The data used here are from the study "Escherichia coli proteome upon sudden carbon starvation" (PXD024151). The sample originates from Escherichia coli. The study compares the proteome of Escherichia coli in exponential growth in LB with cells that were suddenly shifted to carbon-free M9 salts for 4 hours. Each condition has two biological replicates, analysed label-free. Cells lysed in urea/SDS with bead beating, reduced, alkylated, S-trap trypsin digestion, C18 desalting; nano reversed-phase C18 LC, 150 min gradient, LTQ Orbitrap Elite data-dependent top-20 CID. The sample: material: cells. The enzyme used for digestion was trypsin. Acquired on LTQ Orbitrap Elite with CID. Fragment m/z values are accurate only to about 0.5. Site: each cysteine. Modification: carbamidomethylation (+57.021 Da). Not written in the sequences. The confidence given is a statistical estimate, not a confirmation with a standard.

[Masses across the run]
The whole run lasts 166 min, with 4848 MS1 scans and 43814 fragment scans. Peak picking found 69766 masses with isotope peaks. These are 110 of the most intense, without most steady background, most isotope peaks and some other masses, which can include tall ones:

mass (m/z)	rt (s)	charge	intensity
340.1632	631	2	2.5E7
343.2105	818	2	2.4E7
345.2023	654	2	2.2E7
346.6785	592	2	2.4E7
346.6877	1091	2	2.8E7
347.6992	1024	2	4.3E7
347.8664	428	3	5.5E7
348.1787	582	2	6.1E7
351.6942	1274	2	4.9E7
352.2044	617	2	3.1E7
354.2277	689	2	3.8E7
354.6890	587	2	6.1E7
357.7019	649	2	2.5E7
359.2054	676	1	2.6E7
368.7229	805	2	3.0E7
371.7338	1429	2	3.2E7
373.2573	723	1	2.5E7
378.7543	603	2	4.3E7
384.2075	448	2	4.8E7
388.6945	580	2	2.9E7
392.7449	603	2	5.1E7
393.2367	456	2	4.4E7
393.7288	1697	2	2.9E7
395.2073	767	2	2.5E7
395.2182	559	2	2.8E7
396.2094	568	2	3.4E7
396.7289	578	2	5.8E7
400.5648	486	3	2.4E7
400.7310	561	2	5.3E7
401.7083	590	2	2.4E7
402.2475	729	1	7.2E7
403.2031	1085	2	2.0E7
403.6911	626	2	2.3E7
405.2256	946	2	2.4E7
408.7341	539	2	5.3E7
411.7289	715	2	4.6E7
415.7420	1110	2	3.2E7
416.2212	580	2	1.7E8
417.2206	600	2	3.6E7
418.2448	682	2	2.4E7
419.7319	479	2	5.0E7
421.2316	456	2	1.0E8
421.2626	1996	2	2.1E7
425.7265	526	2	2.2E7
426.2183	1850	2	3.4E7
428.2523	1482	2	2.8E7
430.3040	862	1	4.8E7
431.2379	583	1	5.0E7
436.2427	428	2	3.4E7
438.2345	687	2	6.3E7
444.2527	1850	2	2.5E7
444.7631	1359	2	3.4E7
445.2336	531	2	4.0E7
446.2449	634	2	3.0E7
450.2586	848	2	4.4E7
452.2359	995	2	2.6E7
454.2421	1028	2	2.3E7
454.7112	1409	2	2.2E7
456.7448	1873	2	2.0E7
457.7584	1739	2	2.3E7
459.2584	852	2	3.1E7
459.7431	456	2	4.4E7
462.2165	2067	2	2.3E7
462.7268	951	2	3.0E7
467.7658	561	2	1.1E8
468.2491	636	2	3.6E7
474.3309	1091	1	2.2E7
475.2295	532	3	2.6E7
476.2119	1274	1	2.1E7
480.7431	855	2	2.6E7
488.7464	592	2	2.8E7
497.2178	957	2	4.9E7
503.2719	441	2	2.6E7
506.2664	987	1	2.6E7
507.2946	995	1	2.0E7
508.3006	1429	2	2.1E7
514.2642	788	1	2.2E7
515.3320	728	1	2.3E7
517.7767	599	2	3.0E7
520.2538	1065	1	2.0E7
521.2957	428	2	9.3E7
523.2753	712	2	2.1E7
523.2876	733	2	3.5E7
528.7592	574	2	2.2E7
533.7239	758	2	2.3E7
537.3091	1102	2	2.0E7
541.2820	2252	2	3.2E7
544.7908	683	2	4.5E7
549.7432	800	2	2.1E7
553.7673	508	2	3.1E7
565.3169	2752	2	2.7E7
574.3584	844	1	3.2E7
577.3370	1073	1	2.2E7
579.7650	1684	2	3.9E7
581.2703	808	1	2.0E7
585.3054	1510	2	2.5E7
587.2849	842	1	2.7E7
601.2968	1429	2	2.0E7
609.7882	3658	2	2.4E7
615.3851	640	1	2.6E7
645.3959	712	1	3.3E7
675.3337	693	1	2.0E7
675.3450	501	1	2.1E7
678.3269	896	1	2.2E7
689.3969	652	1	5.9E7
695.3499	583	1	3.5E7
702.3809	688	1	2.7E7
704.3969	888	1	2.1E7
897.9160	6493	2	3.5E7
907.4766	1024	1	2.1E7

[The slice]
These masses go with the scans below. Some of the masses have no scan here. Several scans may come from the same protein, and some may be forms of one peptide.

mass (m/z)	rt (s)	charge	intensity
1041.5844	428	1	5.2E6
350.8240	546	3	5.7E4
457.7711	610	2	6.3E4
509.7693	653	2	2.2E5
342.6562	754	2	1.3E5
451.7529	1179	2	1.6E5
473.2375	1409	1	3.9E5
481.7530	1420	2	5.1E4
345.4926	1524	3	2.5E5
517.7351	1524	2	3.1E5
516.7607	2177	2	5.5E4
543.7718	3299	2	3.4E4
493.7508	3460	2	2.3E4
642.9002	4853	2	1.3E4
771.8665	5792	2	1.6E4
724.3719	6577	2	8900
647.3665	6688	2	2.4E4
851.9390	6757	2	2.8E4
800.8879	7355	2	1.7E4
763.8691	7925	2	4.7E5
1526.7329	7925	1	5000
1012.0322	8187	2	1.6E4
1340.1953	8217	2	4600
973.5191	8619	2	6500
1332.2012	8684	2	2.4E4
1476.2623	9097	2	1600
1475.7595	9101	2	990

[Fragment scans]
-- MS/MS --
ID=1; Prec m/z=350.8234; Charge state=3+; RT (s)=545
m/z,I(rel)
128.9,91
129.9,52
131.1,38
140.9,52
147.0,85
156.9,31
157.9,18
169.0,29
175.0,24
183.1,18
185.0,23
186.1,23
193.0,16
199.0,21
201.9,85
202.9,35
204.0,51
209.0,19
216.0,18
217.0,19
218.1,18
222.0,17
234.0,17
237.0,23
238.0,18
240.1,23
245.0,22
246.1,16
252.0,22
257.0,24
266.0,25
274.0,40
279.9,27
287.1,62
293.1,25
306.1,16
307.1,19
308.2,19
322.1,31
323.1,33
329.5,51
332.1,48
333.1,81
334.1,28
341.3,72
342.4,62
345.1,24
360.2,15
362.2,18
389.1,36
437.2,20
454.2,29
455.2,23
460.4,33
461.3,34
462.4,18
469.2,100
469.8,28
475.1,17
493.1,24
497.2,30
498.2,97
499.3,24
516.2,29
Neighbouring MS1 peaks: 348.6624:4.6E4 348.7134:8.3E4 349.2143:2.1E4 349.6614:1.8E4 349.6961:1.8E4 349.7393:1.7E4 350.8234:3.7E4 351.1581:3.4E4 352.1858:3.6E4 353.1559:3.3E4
Possible identities: {"LCM(ox)HMQSK": "probable", "LCMHM(ox)QSK": "unlikely"}
The peaks do not settle the modification site.
Peaks accounted for under the best match:
147.0  y1
274.0  b2
279.9  b4++
362.2  y3
389.1  y6++
469.2  y7++
493.1  y4

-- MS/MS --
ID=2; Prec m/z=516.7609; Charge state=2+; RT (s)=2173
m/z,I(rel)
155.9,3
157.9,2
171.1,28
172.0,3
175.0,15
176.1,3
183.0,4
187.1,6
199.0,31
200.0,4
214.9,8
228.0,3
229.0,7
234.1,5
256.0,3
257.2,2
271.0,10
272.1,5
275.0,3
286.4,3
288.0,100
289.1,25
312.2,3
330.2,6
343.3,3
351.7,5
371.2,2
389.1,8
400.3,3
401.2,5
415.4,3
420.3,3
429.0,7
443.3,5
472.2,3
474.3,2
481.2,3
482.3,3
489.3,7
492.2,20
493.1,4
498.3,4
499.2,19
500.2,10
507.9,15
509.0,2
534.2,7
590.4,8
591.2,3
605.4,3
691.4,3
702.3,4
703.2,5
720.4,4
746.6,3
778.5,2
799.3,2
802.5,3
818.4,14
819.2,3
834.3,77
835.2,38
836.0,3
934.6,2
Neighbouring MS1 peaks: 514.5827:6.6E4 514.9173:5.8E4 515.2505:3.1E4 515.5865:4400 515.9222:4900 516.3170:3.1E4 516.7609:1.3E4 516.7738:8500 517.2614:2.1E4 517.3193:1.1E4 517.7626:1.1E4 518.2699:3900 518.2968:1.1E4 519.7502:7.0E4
Possible identities: {"VVGGWNGESK": "confident"}
Peaks accounted for:
171.1  a2
199.0  b2
234.1  y2
256.0  b3
389.1  y7++
420.3  y4
481.2  b5-H2O
499.2  b5
507.9  precursor-H2O++
534.2  y5
702.3  y6-H2O
703.2  y6-NH3
799.3  b8
834.3  y8
835.2  y8 M+1

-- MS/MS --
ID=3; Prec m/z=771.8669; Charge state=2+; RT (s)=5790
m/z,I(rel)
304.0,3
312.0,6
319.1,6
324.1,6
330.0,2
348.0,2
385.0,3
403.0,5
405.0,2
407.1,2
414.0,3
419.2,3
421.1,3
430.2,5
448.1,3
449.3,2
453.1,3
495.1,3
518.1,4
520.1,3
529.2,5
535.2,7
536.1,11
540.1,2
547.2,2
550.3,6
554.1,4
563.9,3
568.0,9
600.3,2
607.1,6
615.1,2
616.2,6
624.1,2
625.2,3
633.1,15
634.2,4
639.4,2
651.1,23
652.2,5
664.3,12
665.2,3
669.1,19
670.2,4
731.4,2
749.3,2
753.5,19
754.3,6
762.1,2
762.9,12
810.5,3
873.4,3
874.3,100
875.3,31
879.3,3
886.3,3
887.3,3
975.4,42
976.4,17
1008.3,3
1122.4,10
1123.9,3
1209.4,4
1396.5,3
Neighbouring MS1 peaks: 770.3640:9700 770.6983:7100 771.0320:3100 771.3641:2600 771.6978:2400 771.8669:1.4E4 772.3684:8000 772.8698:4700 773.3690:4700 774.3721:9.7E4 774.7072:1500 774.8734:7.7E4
Possible identities: {"MDSSFTPIEQM(ox)LK": "confident"}
Peaks accounted for:
403.0  b4-H2O
407.1  y3
421.1  b4
518.1  y4-NH3
535.2  y4
540.1  a5
568.0  b5
651.1  b6-H2O
652.2  b6-H2O M+1
664.3  y5
665.2  y5 M+1
669.1  b6
670.2  b6 M+1
762.9  precursor-H2O++
874.3  y7
875.3  y7 M+1
879.3  b8
975.4  y8
976.4  y8 M+1
1008.3  b9
1122.4  y9
1209.4  y10
1396.5  b12

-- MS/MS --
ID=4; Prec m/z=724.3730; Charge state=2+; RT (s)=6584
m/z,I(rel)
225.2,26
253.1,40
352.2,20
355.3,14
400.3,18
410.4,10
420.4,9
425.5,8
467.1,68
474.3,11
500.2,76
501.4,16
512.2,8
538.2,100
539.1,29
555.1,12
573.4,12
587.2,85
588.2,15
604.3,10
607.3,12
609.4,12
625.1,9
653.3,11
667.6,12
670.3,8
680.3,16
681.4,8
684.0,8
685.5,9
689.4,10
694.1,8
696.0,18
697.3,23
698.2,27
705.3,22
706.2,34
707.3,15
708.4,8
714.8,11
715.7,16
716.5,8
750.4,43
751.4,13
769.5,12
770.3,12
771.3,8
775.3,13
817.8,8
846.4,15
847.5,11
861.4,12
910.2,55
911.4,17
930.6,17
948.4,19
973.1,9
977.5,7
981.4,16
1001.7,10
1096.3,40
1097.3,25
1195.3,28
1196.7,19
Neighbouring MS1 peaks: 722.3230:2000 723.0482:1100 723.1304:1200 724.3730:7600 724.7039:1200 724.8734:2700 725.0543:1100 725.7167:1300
Possible identities: {"(+26)-LLVDACYSPVER": "probable"}
Peaks accounted for:
225.2  a2
253.1  b2
352.2  b3
467.1  b4
500.2  y4
501.4  y4 M+1
538.2  b5
539.1  b5 M+1
587.2  y5
588.2  y5 M+1
680.3  b6-H2O
681.4  b6-H2O M+1
698.2  b6
750.4  y6
751.4  y6 M+1
861.4  b7
910.2  y7
948.4  b8
981.4  y8
1096.3  y9
1097.3  y9 M+1
1195.3  y10

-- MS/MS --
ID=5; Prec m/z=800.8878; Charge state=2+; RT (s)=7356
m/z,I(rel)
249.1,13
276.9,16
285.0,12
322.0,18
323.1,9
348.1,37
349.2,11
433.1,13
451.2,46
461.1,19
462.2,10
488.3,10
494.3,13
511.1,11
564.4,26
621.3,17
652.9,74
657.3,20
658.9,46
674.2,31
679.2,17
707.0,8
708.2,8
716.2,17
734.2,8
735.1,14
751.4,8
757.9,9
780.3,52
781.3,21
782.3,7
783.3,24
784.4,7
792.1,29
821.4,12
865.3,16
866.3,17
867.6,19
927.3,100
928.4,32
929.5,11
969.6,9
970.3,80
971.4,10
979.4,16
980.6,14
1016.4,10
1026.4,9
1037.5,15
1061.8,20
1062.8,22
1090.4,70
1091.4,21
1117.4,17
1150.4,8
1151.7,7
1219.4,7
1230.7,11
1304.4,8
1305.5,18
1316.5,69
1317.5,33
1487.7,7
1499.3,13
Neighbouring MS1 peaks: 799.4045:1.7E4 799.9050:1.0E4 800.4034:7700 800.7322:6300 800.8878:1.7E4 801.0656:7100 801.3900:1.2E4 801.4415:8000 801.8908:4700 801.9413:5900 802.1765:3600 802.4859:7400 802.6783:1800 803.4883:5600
Possible identities: {"IGNPEYFTDIEFR": "confident"}
Peaks accounted for:
285.0  b3
322.0  y2
433.1  y3-H2O
451.2  y3
511.1  b5
657.3  b6-NH3
658.9  y10++
674.2  b6
679.2  y5
707.0  y11-H2O++
780.3  y6
781.3  y6 M+1
927.3  y7
928.4  y7 M+1
1037.5  b9
1090.4  y8
1091.4  y8 M+1
1150.4  b10
1219.4  y9
1316.5  y10
1317.5  y10 M+1
1487.7  y12

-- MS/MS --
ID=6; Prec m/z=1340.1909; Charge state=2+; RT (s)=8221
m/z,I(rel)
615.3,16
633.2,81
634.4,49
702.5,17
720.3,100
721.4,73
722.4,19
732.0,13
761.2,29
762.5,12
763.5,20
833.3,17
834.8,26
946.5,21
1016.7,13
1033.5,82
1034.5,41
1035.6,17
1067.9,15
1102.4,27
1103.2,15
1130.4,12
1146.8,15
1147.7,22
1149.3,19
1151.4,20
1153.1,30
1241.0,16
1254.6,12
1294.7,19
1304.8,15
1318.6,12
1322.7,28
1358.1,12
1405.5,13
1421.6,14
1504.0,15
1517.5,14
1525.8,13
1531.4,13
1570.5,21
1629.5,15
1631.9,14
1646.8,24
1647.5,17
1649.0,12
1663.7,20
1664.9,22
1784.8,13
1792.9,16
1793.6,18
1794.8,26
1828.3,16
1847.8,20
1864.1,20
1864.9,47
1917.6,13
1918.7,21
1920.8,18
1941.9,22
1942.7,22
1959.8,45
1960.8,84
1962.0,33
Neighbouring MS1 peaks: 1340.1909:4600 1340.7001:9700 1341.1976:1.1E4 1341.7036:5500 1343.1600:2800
Possible identities: {"VLYTPEIAENQQM(ox)ISLLSPFQNK": "confident"}
Peaks accounted for:
615.3  y5-H2O
633.2  y5
720.3  y6
833.3  y7
946.5  y8
1033.5  y9
1034.5  y9 M+1
1130.4  b10
1421.6  y12
1646.8  b14
1663.7  y14
1792.9  y15
1941.9  b17-H2O
1942.7  b17-H2O M+1

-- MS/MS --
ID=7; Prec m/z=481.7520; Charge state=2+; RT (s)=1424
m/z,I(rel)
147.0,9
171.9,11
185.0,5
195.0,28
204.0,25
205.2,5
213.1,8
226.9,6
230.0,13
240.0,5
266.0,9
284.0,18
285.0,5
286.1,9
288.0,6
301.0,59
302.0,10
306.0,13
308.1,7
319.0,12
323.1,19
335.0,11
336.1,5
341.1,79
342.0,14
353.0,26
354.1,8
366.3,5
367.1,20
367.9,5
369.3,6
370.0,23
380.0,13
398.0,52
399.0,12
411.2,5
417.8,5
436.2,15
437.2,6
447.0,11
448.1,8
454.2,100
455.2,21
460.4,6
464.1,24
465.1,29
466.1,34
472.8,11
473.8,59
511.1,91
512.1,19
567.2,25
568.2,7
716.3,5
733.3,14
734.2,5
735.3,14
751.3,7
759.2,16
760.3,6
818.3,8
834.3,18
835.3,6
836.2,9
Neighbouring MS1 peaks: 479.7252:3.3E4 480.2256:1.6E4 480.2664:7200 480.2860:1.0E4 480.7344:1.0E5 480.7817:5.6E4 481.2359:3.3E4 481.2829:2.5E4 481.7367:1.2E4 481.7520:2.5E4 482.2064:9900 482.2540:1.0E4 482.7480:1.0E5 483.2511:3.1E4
Possible identities: {"KVTWEDGK": "probable"}
Peaks accounted for:
147.0  y1
204.0  y2
301.0  a3
319.0  y3
417.8  y7++
472.8  precursor-H2O++
735.3  y6
759.2  b6
760.3  b6 M+1
834.3  y7
835.3  y7 M+1

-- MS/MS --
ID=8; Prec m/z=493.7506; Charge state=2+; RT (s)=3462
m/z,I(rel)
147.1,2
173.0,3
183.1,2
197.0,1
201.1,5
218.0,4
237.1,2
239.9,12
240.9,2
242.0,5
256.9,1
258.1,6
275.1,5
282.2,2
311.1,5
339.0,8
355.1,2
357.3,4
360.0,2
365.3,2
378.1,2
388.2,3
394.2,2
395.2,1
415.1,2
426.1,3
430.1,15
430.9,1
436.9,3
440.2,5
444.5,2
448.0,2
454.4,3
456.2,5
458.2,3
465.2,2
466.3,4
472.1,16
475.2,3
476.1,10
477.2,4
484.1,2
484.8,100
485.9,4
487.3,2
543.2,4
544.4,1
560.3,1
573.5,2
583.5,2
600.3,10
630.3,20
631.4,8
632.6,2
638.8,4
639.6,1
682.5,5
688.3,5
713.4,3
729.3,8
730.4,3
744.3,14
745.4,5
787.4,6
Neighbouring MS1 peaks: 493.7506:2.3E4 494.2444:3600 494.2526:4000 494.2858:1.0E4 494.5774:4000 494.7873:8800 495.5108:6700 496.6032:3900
Possible identities: {"EQVSSTHAK": "confident"}
Peaks accounted for:
147.1  y1
201.1  y2-NH3
239.9  b2-H2O
258.1  b2
339.0  b3-H2O
355.1  y3
357.3  b3
426.1  b4-H2O
456.2  y4
484.8  precursor-H2O++
543.2  y5
544.4  y5 M+1
630.3  y6
631.4  y6 M+1
729.3  y7
730.4  y7 M+1

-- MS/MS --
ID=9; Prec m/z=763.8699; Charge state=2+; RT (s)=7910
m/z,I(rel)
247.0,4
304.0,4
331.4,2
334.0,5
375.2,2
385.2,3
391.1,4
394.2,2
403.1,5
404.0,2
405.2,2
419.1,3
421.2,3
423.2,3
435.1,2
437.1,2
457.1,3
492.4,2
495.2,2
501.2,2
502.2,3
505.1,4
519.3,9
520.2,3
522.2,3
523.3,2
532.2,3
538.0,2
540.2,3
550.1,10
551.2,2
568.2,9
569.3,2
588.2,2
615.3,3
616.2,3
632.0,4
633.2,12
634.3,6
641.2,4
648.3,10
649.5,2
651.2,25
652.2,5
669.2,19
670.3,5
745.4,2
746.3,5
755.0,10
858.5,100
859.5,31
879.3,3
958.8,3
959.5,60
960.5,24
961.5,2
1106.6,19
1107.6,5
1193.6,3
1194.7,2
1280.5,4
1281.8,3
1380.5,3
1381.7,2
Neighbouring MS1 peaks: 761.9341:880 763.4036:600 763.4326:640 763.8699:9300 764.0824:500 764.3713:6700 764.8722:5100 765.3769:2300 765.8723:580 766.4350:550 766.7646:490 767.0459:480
Relative to scan 3, the neutral mass is about 15.99 Da lighter. The peaks in common include that scan's b5, b6 and b8. Shifted by that mass: that scan's b12 to 1380.5, y3 to 391.1, y4 to 519.3, y5 to 648.3, y7 to 858.5.
Possible identities: {"MDSSFTPIEQMLK": "confident"}
Peaks accounted for:
247.0  b2
334.0  b3
391.1  y3
403.1  b4-H2O
501.2  y4-H2O
502.2  y4-NH3
519.3  y4
520.2  y4 M+1
540.2  a5
550.1  b5-H2O
568.2  b5
569.3  b5 M+1
648.3  y5
649.5  y5 M+1
651.2  b6-H2O
652.2  b6-H2O M+1
669.2  b6
670.3  b6 M+1
755.0  precursor-H2O++
858.5  y7
859.5  y7 M+1
879.3  b8
959.5  y8
960.5  y8 M+1
1106.6  y9
1107.6  y9 M+1
1193.6  y10
1194.7  y10 M+1
1380.5  b12
1381.7  b12 M+1

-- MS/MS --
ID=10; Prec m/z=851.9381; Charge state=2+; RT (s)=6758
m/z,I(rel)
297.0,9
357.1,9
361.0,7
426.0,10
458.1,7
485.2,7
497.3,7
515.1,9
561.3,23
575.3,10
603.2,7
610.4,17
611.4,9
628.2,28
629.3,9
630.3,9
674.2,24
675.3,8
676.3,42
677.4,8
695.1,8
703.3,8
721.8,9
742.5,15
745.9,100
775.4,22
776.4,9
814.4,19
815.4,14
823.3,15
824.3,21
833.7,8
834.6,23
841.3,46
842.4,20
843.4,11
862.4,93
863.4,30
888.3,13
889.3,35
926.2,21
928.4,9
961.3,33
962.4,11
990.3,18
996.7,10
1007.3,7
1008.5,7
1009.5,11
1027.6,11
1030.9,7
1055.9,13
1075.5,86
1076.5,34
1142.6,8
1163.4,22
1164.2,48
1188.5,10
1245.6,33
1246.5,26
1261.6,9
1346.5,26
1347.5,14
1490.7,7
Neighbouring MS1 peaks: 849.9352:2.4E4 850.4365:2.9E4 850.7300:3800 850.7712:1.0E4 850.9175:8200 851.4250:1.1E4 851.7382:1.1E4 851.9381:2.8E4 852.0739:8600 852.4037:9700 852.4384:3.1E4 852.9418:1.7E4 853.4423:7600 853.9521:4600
Possible identities: {"DAGLTGINVSVDSLDAR": "confident"}
Peaks accounted for:
357.1  b4
361.0  y3
458.1  b5
497.3  b6-H2O
515.1  b6
561.3  y5
610.4  b7-H2O
611.4  b7-H2O M+1
628.2  b7
629.3  b7 M+1
676.3  y6
677.4  y6 M+1
775.4  y7
776.4  y7 M+1
823.3  b9-H2O
824.3  b9-NH3
841.3  b9
842.4  b9 M+1
862.4  y8
863.4  y8 M+1
928.4  b10
961.3  y9
962.4  y9 M+1
1009.5  b11-H2O
1027.6  b11
1075.5  y10
1076.5  y10 M+1
1142.6  b12
1188.5  y11
1245.6  y12
1246.5  y12 M+1
1346.5  y13
1347.5  y13 M+1

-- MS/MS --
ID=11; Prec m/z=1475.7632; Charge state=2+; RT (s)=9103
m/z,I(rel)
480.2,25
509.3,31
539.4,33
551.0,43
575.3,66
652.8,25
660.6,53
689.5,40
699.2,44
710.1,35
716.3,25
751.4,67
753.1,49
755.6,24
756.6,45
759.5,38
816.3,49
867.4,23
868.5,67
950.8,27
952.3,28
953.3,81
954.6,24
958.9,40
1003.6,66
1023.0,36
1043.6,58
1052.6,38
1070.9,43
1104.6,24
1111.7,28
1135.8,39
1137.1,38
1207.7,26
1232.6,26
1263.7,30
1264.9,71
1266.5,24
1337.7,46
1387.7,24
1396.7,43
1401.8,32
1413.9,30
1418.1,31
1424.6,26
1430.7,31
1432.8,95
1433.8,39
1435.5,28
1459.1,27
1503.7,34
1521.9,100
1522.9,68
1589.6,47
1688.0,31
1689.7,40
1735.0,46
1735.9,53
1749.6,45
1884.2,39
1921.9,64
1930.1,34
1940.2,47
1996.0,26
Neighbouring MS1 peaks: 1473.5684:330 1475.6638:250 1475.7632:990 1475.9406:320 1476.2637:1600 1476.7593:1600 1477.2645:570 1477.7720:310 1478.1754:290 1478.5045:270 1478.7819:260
Possible identities: {"LGLASSNLQQGFTLSGLGALAEASLTCDR": "probable"}
Peaks accounted for:
751.4  y6
756.6  b8
867.4  b9-NH3
1052.6  b11-NH3
1135.8  y10
1263.7  y12
1413.9  b14-NH3
1430.7  b14
1688.0  b17
1735.0  y17
1735.9  y17 M+1

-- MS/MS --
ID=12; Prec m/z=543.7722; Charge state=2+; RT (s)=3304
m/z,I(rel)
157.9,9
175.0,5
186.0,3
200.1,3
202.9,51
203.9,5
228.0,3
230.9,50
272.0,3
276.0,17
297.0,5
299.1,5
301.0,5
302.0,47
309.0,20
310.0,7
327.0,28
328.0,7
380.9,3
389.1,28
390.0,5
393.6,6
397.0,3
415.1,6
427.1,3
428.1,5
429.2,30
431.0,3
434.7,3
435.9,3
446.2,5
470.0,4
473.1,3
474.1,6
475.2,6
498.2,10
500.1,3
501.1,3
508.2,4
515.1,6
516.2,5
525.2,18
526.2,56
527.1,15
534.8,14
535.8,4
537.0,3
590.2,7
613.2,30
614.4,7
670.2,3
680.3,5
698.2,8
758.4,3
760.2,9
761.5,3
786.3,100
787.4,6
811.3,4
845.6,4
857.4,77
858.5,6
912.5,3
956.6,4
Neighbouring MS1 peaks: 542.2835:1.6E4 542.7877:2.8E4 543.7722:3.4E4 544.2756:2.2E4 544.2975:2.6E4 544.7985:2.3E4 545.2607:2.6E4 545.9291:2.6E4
Possible identities: {"(pyro)-QSQFSHITR": "confident"}
Peaks accounted for:
157.9  y1-NH3
175.0  y1
276.0  y2
299.1  a3
309.0  b3-H2O
327.0  b3
389.1  y3
390.0  y3 M+1
474.1  b4
508.2  y4-H2O
526.2  y4
527.1  y4 M+1
534.8  precursor-H2O++
613.2  y5
614.4  y5 M+1
670.2  a6
680.3  b6-H2O
698.2  b6
760.2  y6
811.3  b7

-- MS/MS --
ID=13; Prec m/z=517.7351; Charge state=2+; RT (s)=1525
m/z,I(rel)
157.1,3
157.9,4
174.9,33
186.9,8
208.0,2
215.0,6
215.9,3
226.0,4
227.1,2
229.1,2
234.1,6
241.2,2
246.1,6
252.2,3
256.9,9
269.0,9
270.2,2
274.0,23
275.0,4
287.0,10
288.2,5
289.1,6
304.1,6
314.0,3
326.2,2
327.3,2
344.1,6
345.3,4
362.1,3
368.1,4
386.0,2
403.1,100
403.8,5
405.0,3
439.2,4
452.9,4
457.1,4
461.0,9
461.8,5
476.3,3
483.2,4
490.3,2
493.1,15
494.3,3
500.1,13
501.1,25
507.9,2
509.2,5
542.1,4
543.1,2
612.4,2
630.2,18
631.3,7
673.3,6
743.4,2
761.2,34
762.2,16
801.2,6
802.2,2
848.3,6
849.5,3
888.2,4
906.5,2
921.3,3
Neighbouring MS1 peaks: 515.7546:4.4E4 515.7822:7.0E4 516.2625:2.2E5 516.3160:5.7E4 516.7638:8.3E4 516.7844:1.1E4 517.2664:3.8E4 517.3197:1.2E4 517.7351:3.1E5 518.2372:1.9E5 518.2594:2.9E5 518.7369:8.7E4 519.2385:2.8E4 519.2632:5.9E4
Relative to scan 1, the neutral mass is about 15.99 Da lighter. Recurring here: that scan's b2, y3 and y4. Shifted by that mass, divided by the ion's charge: that scan's y7++ to 461.0.
Possible identities: {"LCMHMQSK": "confident"}
Peaks accounted for:
234.1  y2
246.1  a2
274.0  b2
344.1  y3-H2O
362.1  y3
461.0  y7++
493.1  y4
494.3  y4 M+1
542.1  b4
630.2  y5
631.3  y5 M+1
673.3  b5
761.2  y6
762.2  y6 M+1
801.2  b6
802.2  b6 M+1
921.3  y7

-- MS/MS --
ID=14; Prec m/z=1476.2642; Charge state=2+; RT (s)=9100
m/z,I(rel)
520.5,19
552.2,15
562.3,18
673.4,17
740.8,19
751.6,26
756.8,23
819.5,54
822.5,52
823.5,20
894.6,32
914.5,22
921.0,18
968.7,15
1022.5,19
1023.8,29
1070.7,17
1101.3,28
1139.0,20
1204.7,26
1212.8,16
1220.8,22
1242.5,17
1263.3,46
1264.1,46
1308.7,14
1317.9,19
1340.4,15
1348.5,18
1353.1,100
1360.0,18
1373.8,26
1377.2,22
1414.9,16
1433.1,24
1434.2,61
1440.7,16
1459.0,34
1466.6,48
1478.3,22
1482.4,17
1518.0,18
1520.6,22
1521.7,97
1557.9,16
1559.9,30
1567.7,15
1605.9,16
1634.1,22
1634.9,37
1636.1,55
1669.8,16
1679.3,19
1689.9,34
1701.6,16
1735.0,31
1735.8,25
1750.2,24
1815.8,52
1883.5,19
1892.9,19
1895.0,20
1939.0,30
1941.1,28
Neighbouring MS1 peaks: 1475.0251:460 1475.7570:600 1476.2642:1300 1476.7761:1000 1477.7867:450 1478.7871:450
Possible identities: {"LGLASSNLQQGFTLSGLGALAEASLTCDR with an M+1 precursor": "probable"}
Peaks accounted for:
751.6  y6
822.5  y7
823.5  y7 M+1
1022.5  y9
1317.9  b13
1466.6  precursor-H2O++
1518.0  b15
1557.9  b16-NH3
1634.1  y16
1735.0  y17
1735.8  y17 M+1
1939.0  y19

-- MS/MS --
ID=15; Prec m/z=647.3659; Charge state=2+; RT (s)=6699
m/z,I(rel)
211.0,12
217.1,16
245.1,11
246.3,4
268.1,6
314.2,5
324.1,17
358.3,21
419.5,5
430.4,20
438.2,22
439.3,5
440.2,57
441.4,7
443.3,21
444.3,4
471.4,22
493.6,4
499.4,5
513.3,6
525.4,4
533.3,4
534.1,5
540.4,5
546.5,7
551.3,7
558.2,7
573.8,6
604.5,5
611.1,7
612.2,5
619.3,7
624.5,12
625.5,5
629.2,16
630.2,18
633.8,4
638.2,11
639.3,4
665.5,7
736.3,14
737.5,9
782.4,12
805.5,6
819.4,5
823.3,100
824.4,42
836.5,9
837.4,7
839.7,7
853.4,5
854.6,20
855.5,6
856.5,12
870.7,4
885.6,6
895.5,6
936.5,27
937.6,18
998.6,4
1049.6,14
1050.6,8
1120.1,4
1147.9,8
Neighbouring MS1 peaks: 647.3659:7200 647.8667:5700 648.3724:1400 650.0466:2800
Possible identities: {"FPLLSANIYQK": "confident"}
Peaks accounted for:
217.1  a2
245.1  b2
358.3  b3
438.2  y3
439.3  y3 M+1
443.3  a4
471.4  b4
525.4  y9++
533.3  y4-H2O
540.4  b5-H2O
551.3  y4
558.2  b5
573.8  y10++
629.2  b6
638.2  precursor-H2O++
665.5  y5
736.3  y6
805.5  y7-H2O
823.3  y7
824.4  y7 M+1
856.5  b8
936.5  y8
937.6  y8 M+1
1049.6  y9
1050.6  y9 M+1
1147.9  b10

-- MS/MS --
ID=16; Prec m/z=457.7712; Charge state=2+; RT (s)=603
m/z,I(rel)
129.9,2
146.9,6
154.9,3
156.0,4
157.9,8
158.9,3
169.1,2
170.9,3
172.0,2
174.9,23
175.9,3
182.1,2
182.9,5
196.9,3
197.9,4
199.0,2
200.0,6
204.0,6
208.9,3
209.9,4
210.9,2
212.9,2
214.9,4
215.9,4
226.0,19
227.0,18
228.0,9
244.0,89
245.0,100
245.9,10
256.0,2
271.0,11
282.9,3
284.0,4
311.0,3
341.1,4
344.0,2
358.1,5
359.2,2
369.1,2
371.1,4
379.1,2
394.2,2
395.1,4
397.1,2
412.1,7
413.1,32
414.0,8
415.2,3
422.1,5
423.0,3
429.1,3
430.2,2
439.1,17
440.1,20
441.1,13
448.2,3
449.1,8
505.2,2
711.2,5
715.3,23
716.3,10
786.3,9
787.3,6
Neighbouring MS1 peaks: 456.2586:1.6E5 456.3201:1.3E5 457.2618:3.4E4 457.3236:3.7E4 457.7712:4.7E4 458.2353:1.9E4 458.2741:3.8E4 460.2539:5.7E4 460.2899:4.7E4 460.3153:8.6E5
Possible identities: {"KAPLTAEGK": "probable"}
Peaks accounted for:
146.9  y1
182.1  b2-H2O
182.9  b2-NH3
200.0  b2
204.0  y2
244.0  y5-H2O++
505.2  y5
711.2  b7
715.3  y7
716.3  y7 M+1
786.3  y8

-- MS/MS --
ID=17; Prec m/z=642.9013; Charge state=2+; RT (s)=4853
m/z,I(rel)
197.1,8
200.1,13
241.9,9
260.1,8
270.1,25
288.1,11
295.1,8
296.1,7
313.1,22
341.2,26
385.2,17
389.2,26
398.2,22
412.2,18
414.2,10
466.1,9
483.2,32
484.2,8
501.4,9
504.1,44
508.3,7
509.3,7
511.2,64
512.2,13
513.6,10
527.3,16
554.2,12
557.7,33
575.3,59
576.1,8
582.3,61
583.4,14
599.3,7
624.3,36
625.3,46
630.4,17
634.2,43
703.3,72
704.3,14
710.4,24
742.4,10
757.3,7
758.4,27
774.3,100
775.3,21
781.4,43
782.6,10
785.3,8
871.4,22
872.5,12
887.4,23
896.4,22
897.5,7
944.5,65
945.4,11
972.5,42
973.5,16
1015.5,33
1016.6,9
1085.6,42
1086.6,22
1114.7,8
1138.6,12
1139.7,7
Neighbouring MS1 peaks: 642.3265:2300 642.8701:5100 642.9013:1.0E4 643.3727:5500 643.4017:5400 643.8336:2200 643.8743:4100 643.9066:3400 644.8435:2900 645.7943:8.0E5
Possible identities: {"AKLTLQEQLLK": "confident"}
Peaks accounted for:
200.1  b2
260.1  y2
295.1  b3-H2O
313.1  b3
414.2  b4
483.2  y4-H2O
501.4  y4
527.3  b5
630.4  y5
634.2  precursor-H2O++
758.4  y6
871.4  y7
872.5  y7 M+1
972.5  y8
973.5  y8 M+1
1085.6  y9
1086.6  y9 M+1
1138.6  b10
1139.7  b10 M+1

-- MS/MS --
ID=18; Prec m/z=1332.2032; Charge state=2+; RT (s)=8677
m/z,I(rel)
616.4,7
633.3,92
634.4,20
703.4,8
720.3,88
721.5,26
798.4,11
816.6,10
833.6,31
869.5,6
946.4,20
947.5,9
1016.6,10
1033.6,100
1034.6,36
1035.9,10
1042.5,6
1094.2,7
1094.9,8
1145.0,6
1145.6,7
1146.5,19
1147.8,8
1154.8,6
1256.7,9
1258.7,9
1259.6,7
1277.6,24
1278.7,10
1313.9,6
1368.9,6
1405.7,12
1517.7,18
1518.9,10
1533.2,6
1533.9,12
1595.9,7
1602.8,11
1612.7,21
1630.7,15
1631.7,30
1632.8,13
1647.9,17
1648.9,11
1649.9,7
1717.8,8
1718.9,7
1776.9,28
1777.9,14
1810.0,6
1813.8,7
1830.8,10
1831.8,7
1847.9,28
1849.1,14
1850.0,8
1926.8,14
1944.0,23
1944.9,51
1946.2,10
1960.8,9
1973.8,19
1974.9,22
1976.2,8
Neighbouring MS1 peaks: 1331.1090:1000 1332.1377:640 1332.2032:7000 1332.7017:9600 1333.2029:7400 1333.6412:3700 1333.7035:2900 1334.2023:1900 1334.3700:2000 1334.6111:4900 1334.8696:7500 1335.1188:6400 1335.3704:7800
Compared with scan 6, this peptide measures about 15.98 Da lighter. Shared peaks include that scan's y5, y6, y7, y8 and y9. Moved by the same mass: scan 6's b14 to 1630.7, y12 to 1405.7, y14 to 1647.9, y15 to 1776.9.
Possible identities: {"VLYTPEIAENQQMISLLSPFQNK": "confident"}
Peaks accounted for:
616.4  y5-NH3
633.3  y5
634.4  y5 M+1
720.3  y6
721.5  y6 M+1
798.4  b7-H2O
816.6  b7
833.6  y7
869.5  b8-H2O
946.4  y8
947.5  y8 M+1
1016.6  b9
1033.6  y9
1034.6  y9 M+1
1094.2  y19++
1146.5  y10
1258.7  b11
1277.6  y11
1278.7  y11 M+1
1405.7  y12
1517.7  b13
1518.9  b13 M+1
1533.9  y13
1602.8  a14
1612.7  b14-H2O
1630.7  b14
1647.9  y14
1648.9  y14 M+1
1717.8  b15
1718.9  b15 M+1
1776.9  y15
1777.9  y15 M+1
1813.8  b16-NH3
1830.8  b16 or y16-NH3
1847.9  y16
1849.1  y16 M+1
1944.0  b17

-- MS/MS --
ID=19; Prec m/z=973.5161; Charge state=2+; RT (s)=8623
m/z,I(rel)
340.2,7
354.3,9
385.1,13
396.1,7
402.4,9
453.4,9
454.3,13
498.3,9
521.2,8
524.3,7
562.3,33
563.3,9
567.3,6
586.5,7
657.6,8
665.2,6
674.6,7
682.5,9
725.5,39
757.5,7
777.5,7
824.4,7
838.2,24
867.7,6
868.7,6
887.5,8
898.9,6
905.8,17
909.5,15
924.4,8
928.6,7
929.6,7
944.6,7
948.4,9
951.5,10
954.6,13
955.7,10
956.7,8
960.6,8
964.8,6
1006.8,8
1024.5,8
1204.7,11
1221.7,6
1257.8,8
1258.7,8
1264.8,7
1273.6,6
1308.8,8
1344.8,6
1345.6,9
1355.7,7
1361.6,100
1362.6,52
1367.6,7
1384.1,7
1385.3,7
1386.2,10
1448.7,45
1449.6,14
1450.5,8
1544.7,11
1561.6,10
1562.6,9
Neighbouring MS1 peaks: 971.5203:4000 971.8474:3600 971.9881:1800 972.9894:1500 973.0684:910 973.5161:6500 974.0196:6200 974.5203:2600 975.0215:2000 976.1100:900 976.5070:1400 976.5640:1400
Possible identities: {"VGDLLSPLQNALYCINR": "confident"}
Peaks accounted for:
385.1  b4
402.4  y3
498.3  b5
562.3  y4
563.3  y4 M+1
567.3  b6-H2O
682.5  b7
777.5  b8-H2O
838.2  y6
909.5  y7
1204.7  b12-NH3
1221.7  b12
1344.8  y11-NH3
1361.6  y11
1362.6  y11 M+1
1367.6  b13-NH3
1448.7  y12
1449.6  y12 M+1
1544.7  b14
1561.6  y13
1562.6  y13 M+1

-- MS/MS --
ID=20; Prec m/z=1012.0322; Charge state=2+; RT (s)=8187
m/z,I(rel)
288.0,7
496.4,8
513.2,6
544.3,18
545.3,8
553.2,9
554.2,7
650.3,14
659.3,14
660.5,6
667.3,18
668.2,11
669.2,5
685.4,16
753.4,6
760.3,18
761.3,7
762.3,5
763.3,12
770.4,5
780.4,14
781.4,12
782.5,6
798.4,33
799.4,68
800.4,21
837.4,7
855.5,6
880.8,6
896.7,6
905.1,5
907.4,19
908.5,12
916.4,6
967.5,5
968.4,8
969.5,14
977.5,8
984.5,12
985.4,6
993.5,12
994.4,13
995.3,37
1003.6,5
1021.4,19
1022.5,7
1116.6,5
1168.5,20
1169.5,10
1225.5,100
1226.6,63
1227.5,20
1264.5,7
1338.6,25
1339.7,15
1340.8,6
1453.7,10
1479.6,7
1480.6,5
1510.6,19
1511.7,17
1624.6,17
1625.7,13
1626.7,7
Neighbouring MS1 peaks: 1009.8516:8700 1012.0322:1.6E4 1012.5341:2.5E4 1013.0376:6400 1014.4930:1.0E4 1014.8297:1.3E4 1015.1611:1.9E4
Possible identities: {"ITIANGDIGFNFTDGNLIK": "confident"}
Peaks accounted for:
513.2  b5
544.3  y5
545.3  y5 M+1
553.2  b6-NH3
659.3  y6
660.5  y6 M+1
667.3  b7-H2O
685.4  b7
760.3  y7
761.3  y7 M+1
770.4  a8
780.4  b8-H2O
798.4  b8
837.4  b9-H2O
855.5  b9
905.1  y17++
907.4  y8
908.5  y8 M+1
984.5  b10-H2O
1021.4  y9
1022.5  y9 M+1
1116.6  b11
1168.5  y10
1169.5  y10 M+1
1225.5  y11
1226.6  y11 M+1
1338.6  y12
1339.7  y12 M+1
1453.7  y13
1479.6  b14
1480.6  b14 M+1
1510.6  y14
1511.7  y14 M+1
1624.6  y15
1625.7  y15 M+1

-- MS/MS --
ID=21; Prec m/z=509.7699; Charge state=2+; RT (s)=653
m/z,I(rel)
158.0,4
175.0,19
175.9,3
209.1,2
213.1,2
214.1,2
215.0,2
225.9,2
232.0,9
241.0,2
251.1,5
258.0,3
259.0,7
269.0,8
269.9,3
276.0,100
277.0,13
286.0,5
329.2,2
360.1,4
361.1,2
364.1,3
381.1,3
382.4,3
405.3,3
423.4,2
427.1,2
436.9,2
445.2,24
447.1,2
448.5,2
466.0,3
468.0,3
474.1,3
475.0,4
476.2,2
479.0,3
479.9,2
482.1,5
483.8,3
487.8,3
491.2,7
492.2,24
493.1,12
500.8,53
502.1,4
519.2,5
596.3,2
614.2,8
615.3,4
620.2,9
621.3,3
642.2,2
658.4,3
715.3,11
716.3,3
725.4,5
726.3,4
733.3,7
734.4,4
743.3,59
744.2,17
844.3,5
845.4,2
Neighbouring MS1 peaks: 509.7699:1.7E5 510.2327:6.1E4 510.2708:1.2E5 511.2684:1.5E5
Possible identities: {"ERLTNETR": "confident"}
Peaks accounted for:
158.0  y1-NH3
175.0  y1
259.0  y2-NH3
269.0  b2-NH3
276.0  y2
286.0  b2
381.1  b3-H2O
445.2  y7++
482.1  b4-H2O
500.8  precursor-H2O++
519.2  y4
614.2  b5
615.3  b5 M+1
620.2  y5
621.3  y5 M+1
715.3  y6-H2O or a6
733.3  y6
734.4  y6 M+1
743.3  b6
744.2  b6 M+1
844.3  b7
845.4  b7 M+1

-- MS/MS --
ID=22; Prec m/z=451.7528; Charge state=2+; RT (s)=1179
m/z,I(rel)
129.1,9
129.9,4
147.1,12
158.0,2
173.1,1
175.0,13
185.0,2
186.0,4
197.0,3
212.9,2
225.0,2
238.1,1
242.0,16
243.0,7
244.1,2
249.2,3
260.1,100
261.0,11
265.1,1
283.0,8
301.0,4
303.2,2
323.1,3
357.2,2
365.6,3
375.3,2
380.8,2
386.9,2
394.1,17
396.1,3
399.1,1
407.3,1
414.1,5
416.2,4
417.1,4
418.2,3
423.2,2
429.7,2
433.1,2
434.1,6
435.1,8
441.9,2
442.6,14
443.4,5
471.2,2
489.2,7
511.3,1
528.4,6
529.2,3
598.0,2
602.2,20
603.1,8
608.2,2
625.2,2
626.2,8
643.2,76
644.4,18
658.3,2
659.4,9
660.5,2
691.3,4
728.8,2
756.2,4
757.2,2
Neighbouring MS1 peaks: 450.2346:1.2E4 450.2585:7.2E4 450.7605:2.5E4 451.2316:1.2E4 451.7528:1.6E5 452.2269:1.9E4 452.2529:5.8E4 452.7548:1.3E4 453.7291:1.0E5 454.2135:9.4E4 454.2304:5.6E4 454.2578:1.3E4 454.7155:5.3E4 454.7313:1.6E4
Possible identities: {"DGKLNDLK": "confident"}
Peaks accounted for:
129.1  y1-H2O
147.1  y1
242.0  y2-H2O
260.1  y2
283.0  b3-H2O
365.6  y6++
394.1  y7++
396.1  b4-H2O
414.1  b4
442.6  precursor-H2O++
471.2  y4-H2O
489.2  y4
602.2  y5
603.1  y5 M+1
625.2  b6-H2O
626.2  b6-NH3
643.2  b6
644.4  b6 M+1

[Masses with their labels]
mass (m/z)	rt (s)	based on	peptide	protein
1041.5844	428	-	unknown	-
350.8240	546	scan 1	LCM(ox)HMQSK (site uncertain)	mprA
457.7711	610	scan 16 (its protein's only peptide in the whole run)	KAPLTAEGK	yfcF (rests on one peptide)
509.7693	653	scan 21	ERLTNETR	pntA
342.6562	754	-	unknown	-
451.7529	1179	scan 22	DGKLNDLK	ushA
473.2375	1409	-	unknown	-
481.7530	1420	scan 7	KVTWEDGK	ushA
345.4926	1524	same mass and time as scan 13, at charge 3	LCMHMQSK	mprA
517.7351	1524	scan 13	LCMHMQSK	mprA
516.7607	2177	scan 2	VVGGWNGESK	asmA
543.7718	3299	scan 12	(pyro)-QSQFSHITR	modF
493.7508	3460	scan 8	EQVSSTHAK	rpoA
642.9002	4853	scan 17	AKLTLQEQLLK	yaiL
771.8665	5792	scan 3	MDSSFTPIEQM(ox)LK	mprA
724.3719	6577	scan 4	(+26)-LLVDACYSPVER	rpoA
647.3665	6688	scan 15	FPLLSANIYQK	ushA
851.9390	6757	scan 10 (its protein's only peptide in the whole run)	DAGLTGINVSVDSLDAR	moaA (rests on one peptide)
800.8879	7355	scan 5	IGNPEYFTDIEFR	ushA
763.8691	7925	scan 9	MDSSFTPIEQMLK	mprA
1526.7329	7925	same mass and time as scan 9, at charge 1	MDSSFTPIEQMLK	mprA
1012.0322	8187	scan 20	ITIANGDIGFNFTDGNLIK	yaiL
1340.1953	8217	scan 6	VLYTPEIAENQQM(ox)ISLLSPFQNK	ushA
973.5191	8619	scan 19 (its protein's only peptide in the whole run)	VGDLLSPLQNALYCINR	pmrD (rests on one peptide)
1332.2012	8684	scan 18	VLYTPEIAENQQMISLLSPFQNK	ushA
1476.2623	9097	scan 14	LGLASSNLQQGFTLSGLGALAEASLTCDR with an M+1 precursor	tusD
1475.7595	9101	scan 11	LGLASSNLQQGFTLSGLGALAEASLTCDR	tusD

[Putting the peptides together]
- Scans 1, 3, 9 and 13: 2 peptides of Transcriptional repressor MprA (mprA, P0ACS1). These scans cover residues 1-13 and 32-39 of its 176 residues.
- Scans 4 and 8: 2 peptides of DNA-directed RNA polymerase subunit alpha (rpoA, P0A7Z6). These scans cover residues 17-25 and 171-182 of its 329 residues.
- Scans 5, 6, 7, 15, 18 and 22: 5 peptides of Protein UshA (ushA, P07024). These scans cover residues 135-145, 178-190, 322-329, 333-355 and 472-479 of its 550 residues.
- Scans 17 and 20: 2 peptides of Uncharacterized protein YaiL (yaiL, P51024). These scans cover residues 2-12 and 82-100 of its 179 residues.